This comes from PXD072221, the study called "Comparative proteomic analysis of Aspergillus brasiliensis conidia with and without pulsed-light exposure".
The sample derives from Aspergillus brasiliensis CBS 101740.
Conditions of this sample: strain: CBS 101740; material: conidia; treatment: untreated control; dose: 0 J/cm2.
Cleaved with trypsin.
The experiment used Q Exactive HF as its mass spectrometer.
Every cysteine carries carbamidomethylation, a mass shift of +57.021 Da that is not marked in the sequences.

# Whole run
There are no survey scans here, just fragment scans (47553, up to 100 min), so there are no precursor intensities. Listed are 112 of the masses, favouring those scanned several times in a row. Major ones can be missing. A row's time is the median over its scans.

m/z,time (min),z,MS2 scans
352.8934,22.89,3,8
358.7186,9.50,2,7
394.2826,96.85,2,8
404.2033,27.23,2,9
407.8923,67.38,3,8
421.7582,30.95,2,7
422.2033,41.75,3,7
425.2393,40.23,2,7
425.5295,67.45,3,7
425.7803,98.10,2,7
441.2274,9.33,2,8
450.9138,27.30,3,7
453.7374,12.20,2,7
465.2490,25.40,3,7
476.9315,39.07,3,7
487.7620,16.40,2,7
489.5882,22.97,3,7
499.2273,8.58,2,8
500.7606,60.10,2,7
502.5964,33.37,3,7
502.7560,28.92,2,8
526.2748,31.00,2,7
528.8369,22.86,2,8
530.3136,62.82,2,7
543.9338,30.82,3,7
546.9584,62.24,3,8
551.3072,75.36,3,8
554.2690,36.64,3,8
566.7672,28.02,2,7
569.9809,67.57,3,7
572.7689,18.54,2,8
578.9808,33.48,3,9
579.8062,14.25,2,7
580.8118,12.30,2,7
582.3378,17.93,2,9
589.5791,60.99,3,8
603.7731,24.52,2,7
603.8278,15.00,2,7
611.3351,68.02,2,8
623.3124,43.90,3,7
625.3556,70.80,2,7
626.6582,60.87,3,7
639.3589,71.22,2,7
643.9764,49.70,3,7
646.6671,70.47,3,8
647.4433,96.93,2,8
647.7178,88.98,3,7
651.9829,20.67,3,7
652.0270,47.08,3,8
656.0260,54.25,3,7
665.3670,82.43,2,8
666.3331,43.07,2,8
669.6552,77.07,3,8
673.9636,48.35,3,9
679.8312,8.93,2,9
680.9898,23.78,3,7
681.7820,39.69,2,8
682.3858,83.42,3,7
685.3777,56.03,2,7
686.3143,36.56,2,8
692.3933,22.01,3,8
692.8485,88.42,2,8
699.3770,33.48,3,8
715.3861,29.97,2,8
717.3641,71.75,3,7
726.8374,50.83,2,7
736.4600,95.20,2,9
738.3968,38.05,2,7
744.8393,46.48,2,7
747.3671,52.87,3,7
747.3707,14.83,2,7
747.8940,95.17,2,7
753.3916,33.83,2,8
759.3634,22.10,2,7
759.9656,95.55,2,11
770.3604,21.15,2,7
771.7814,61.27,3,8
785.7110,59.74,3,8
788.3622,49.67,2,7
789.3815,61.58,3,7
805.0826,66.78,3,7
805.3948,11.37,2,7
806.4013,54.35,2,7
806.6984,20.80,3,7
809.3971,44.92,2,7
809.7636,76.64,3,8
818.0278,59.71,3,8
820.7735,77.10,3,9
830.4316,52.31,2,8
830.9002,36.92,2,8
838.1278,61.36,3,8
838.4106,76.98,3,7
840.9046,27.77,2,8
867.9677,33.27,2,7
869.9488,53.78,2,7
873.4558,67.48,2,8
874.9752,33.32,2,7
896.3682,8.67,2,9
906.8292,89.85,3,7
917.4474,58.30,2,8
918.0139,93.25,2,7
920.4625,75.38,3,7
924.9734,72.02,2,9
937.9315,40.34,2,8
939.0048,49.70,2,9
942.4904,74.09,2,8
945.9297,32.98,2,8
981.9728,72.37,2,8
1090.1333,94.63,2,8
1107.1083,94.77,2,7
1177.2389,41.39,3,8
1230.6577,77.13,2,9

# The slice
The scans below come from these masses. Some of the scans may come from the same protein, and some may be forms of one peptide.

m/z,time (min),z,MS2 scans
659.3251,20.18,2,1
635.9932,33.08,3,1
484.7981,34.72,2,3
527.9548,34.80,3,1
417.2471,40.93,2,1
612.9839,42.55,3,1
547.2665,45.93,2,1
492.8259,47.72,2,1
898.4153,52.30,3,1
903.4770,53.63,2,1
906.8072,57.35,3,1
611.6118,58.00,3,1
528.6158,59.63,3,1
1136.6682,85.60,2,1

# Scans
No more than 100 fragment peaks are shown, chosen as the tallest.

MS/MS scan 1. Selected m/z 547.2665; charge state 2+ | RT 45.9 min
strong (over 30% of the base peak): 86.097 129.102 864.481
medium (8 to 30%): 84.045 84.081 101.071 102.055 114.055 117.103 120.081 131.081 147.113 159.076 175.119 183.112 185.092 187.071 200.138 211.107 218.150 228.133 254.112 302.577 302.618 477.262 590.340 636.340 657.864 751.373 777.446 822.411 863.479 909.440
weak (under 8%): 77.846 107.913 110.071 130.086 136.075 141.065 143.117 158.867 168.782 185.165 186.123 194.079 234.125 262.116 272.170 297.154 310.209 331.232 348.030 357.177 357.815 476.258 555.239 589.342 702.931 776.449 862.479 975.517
Top candidate: [Acetyl]-AASADSQVFR (confident, 99%)
Protein: Diphosphomevalonate decarboxylase (ASPBRDRAFT_126926, A0A1L9UI63)
Assignments: 751.373 (y6), 120.081 (immonium F), 185.092 (b2), 175.119 (y1), 636.340 (y5), 909.440 (y8), 101.071 (immonium Q), 254.112 (b3-H2O), 822.411 (y7), 114.055 (b1), 84.045 (immonium Q-NH3)

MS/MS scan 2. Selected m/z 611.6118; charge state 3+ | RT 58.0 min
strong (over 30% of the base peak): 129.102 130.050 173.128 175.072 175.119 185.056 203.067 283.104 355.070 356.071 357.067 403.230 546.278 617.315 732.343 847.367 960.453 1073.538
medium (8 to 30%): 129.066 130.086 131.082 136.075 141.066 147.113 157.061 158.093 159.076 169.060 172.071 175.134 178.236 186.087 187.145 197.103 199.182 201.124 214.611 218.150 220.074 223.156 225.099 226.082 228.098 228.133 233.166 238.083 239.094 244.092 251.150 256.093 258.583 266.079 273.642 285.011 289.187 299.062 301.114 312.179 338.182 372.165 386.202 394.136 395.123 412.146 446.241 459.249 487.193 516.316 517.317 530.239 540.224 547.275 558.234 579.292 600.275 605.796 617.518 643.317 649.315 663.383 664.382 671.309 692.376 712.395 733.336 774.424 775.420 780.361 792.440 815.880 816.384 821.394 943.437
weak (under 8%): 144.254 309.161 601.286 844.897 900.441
Top candidate: DSADFSHIIDDASFHR (confident, 99%)
Protein: Aldehyde dehydrogenase (ASPBRDRAFT_455429, A0A1L9USB8)
Assignments: 960.453 (y8), 175.072 (a2), 185.056 (b2-H2O), 847.367 (y7), 732.343 (y6), 1073.538 (y9), 175.119 (y1), 203.067 (b2), 617.315 (y5), 546.278 (y4), 816.384 (y14²⁺ 13C), 605.796 (y10²⁺), 487.193 (int. DFSH), 338.182 (int. SHI), 780.361 (y13²⁺), 256.093 (b3-H2O), 649.315 (y11²⁺), 372.165 (int. FSH), 312.179 (y2), 815.880 (y14²⁺), 273.642 (y4²⁺), 943.437 (y8-NH3), 459.249 (y3), 158.093 (y1-NH3), 309.161 (y5²⁺)

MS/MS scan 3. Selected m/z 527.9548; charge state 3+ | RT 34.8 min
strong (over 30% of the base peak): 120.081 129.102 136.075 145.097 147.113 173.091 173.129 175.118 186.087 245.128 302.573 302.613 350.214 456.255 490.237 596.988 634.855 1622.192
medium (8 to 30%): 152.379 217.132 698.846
Top candidate: ANQPFIPDTAPVRR (fairly confident, 90%)
Protein: RFX-type winged-helix domain-containing protein (ASPBRDRAFT_50516, A0A1L9V122)
Assignments: 120.081 (immonium F), 456.255 (y8²⁺), 634.855 (y11²⁺), 175.118 (y1), 350.214 (y6²⁺), 186.087 (b2)

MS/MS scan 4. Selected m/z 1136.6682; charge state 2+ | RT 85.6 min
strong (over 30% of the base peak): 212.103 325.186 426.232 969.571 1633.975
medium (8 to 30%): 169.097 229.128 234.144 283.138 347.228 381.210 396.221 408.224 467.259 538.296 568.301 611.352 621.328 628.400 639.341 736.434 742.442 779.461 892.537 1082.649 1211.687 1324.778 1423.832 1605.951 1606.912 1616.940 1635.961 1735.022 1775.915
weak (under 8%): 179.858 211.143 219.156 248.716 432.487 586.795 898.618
Top candidate: AAAPNLTPIVLELGGINPAIISK (confident, 99%)
Protein: Aldehyde dehydrogenase (ASPBRDRAFT_455429, A0A1L9USB8)
Assignments: 1633.975 (y16), 325.186 (int. PNL), 212.103 (int. PN), 426.232 (int. PNLT), 969.571 (y10), 628.400 (y6), 1211.687 (y12), 1324.778 (y13), 639.341 (b7), 742.442 (y7), 1082.649 (y11), 1735.022 (y17), 621.328 (b7-H2O), 347.228 (y3), 396.221 (int. APNL), 1423.832 (y14), 611.352 (a7), 169.097 (int. AP), 1616.940 (y16-NH3), 538.296 (b6), 234.144 (y2), 283.138 (int. APN), 211.143 (int. PI)

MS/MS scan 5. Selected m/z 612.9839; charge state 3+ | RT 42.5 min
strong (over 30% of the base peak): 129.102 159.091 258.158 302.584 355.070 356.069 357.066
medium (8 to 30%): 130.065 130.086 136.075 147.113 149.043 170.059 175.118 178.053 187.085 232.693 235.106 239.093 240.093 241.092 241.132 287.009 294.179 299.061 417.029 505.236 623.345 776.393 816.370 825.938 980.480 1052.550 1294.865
Top candidate: WVKDEKAEDIDLTFK (fairly confident, 90%)
Protein: Aldehyde dehydrogenase (ASPBRDRAFT_455429, A0A1L9USB8)
Assignments: 129.102 (y1-H2O), 159.091 (immonium W), 258.158 (a2), 147.113 (y1), 776.393 (y13²⁺), 130.086 (y1-NH3), 294.179 (y2), 980.480 (y8), 825.938 (y14²⁺), 623.345 (y5)

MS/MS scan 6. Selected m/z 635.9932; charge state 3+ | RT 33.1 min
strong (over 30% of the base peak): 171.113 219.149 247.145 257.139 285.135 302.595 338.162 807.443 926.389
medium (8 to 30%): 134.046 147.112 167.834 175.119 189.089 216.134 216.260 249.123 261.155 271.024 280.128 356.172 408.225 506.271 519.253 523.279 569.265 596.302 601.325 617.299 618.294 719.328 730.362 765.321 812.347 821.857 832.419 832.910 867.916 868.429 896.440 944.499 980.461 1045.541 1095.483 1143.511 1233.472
Top candidate: LGAGFEEGVTHGPVIHER at M+1 (confident, 99%)
Protein: Succinate-semialdehyde dehydrogenase (ASPBRDRAFT_44171, A0A1L9UHW1)
Assignments: 171.113 (b2), 807.443 (y7), 1045.541 (y9), 730.362 (y13²⁺), 175.119 (y1), 601.325 (y11²⁺), 944.499 (y8), 896.440 (y17²⁺), 569.265 (b12-H2O²⁺), 523.279 (y9²⁺), 867.916 (y16²⁺), 832.419 (y15²⁺)

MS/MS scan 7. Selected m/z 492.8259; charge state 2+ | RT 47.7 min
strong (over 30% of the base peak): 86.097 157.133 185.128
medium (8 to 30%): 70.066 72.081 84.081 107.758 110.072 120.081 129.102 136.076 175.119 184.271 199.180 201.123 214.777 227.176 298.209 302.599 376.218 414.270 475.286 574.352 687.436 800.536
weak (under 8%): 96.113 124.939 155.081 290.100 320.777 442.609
Top candidate: AIILVVSAAK (confident, 99%)
Protein: Diphosphomevalonate decarboxylase (ASPBRDRAFT_126926, A0A1L9UI63)
Assignments: 86.097 (immonium L/I), 157.133 (a2), 185.128 (b2), 574.352 (y6), 199.180 (int. II-CO), 129.102 (y1-H2O), 227.176 (int. II), 687.436 (y7), 475.286 (y5), 72.081 (immonium V), 84.081 (immonium K-NH3), 376.218 (y4), 201.123 (y2-NH3), 298.209 (b3)

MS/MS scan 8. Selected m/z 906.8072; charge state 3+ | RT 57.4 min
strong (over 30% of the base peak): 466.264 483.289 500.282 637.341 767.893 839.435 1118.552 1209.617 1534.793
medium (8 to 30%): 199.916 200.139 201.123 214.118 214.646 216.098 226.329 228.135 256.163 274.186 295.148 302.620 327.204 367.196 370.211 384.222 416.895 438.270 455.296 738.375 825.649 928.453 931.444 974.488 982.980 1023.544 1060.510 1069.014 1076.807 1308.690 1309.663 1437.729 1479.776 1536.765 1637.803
Top candidate: GVVNIVTASQNTPEVGEAITTHPEVR (confident, 99%)
Protein: Succinate-semialdehyde dehydrogenase (ASPBRDRAFT_44171, A0A1L9UHW1)
Assignments: 1534.793 (y14), 500.282 (y4), 1209.617 (y11), 767.893 (y14²⁺), 466.264 (b5-NH3), 839.435 (y7), 637.341 (y5), 483.289 (b5), 1118.552 (y21²⁺), 214.118 (int. VN), 1023.544 (y9), 1308.690 (y12), 274.186 (y2), 200.139 (int. NI-CO), 982.980 (y18²⁺), 1069.014 (y20²⁺), 327.204 (int. VNI), 228.135 (int. NI), 1060.510 (y20-NH3²⁺), 738.375 (y6), 974.488 (y18-NH3²⁺), 370.211 (b4), 455.296 (a5), 216.098 (int. SQ), 1437.729 (y13), 256.163 (b3), 201.123 (int. VT)

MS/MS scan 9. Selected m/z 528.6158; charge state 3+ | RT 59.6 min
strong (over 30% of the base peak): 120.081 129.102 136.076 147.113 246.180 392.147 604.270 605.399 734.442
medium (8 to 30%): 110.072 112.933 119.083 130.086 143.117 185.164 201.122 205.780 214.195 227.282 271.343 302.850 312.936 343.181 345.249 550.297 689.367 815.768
Top candidate: EGSKYGIDEFLVVK (fairly confident, 90%)
Protein: Succinate-semialdehyde dehydrogenase (ASPBRDRAFT_44171, A0A1L9UHW1)
Assignments: 120.081 (immonium F), 129.102 (y1-H2O), 604.270 (b6-H2O), 246.180 (y2), 147.113 (y1), 136.076 (immonium Y), 605.399 (y5), 392.147 (int. DEF), 734.442 (y6), 130.086 (y1-NH3), 345.249 (y3)

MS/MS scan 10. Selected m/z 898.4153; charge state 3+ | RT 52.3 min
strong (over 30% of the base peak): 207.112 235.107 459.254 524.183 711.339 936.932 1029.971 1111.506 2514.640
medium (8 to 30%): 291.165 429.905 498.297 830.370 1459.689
Top candidate: AYVNGEWVDAQSGQTFEVHDPASGK at M+1 (leaning, 80%); AYVN[Deamidated]GEWVDAQSGQTFEVHDPASGK (doubtful, 10%)
Protein: Succinate-semialdehyde dehydrogenase (ASPBRDRAFT_44171, A0A1L9UHW1)
Assignments for the leading candidate: 459.254 (y5), 207.112 (a2), 235.107 (b2), 711.339 (y7), 936.932 (y18²⁺), 1029.971 (y19²⁺), 1459.689 (y14), 291.165 (y3)

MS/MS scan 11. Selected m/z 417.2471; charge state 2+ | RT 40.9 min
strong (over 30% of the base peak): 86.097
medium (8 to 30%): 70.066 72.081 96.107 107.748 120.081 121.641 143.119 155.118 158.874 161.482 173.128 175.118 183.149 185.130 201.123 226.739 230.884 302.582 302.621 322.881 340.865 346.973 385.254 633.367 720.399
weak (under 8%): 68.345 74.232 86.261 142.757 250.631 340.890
Top candidate: LSTFPLR (fairly confident, 95%)
Protein: Diphosphomevalonate decarboxylase (ASPBRDRAFT_126926, A0A1L9UI63)
Assignments: 86.097 (immonium L/I), 385.254 (y3), 120.081 (immonium F), 175.118 (y1), 70.066 (immonium P), 173.128 (a2), 720.399 (y6), 633.367 (y5), 201.123 (b2)

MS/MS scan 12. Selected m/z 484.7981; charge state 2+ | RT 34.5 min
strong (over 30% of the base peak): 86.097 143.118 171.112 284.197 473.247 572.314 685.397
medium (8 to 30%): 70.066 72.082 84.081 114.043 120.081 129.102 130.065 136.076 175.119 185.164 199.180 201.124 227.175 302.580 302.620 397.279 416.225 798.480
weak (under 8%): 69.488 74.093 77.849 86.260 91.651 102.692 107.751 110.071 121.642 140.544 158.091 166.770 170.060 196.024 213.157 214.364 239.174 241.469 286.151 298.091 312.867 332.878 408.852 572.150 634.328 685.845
Top candidate: AVILVGGPSR (confident, 99%)
Protein: Mannose-1-phosphate guanyltransferase (ASPBRDRAFT_244258, A0A1L9V148)
Assignments: 86.097 (immonium L/I), 473.247 (y5), 572.314 (y6), 171.112 (b2), 284.197 (b3), 685.397 (y7), 143.118 (a2), 175.119 (y1), 72.082 (immonium V), 227.175 (int. IL), 199.180 (int. IL-CO), 185.164 (int. VI-CO), 416.225 (y4), 798.480 (y8), 70.066 (immonium P), 397.279 (b4), 158.091 (y1-NH3), 213.157 (int. VI)

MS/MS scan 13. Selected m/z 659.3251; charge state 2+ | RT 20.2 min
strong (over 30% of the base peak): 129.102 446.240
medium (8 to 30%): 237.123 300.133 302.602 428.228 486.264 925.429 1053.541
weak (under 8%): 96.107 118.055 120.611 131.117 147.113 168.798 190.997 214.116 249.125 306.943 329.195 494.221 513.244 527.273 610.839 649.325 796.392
Top candidate: TYKEFYPNGAK (confident, 99%)
Protein: Aldehyde dehydrogenase (ASPBRDRAFT_455429, A0A1L9USB8)
Assignments: 129.102 (y1-H2O), 237.123 (a2), 486.264 (y5), 925.429 (y8), 1053.541 (y9), 527.273 (y9²⁺), 796.392 (y7), 649.325 (y6), 147.113 (y1), 513.244 (b8-H2O²⁺)

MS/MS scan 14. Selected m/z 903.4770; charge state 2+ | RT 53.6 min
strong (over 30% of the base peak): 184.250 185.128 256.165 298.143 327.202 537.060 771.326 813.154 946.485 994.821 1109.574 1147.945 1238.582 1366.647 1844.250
Top candidate: AIAALQEYSANEATVVR (fairly confident, 90%)
Protein: Calcium-transporting ATPase (ASPBRDRAFT_128724, A0A1L9UGJ3)
Assignments: 1366.647 (y12), 256.165 (b3), 327.202 (b4), 1238.582 (y11), 1109.574 (y10), 946.485 (y9), 185.128 (b2)

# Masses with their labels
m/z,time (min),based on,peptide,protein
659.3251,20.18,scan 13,TYKEFYPNGAK,Aldehyde dehydrogenase (A0A1L9USB8)
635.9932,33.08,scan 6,LGAGFEEGVTHGPVIHER at M+1,Succinate-semialdehyde dehydrogenase (A0A1L9UHW1)
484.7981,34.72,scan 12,AVILVGGPSR,Mannose-1-phosphate guanyltransferase (A0A1L9V148)
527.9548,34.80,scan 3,ANQPFIPDTAPVRR,RFX-type winged-helix domain-containing protein (A0A1L9V122)
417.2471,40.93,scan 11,LSTFPLR,Diphosphomevalonate decarboxylase (A0A1L9UI63)
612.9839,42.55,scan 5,WVKDEKAEDIDLTFK,Aldehyde dehydrogenase (A0A1L9USB8)
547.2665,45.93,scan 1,[Acetyl]-AASADSQVFR,Diphosphomevalonate decarboxylase (A0A1L9UI63)
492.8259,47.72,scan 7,AIILVVSAAK,Diphosphomevalonate decarboxylase (A0A1L9UI63)
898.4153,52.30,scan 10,AYVNGEWVDAQSGQTFEVHDPASGK at M+1 (uncertain),Succinate-semialdehyde dehydrogenase (A0A1L9UHW1)
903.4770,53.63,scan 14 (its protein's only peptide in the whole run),AIAALQEYSANEATVVR,Calcium-transporting ATPase (A0A1L9UGJ3) (rests on one peptide)
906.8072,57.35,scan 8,GVVNIVTASQNTPEVGEAITTHPEVR,Succinate-semialdehyde dehydrogenase (A0A1L9UHW1)
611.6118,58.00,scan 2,DSADFSHIIDDASFHR,Aldehyde dehydrogenase (A0A1L9USB8)
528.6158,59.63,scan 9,EGSKYGIDEFLVVK,Succinate-semialdehyde dehydrogenase (A0A1L9UHW1)
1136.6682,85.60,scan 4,AAAPNLTPIVLELGGINPAIISK,Aldehyde dehydrogenase (A0A1L9USB8)

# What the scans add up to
- Scans 1, 7 and 11: 3 peptides of Diphosphomevalonate decarboxylase (ASPBRDRAFT_126926, A0A1L9UI63). These scans cover residues 2-11, 107-113 and 202-211 of its 404 residues.
- Scans 2, 4, 5 and 13: 4 peptides of Aldehyde dehydrogenase (ASPBRDRAFT_455429, A0A1L9USB8). These scans cover residues 94-108, 213-235 and 281-307 of its 514 residues.
- Scans 6, 8, 9 and 10: 4 peptides of Succinate-semialdehyde dehydrogenase (ASPBRDRAFT_44171, A0A1L9UHW1). These scans cover residues 18-42, 209-234, 326-343 and 472-485 of its 496 residues.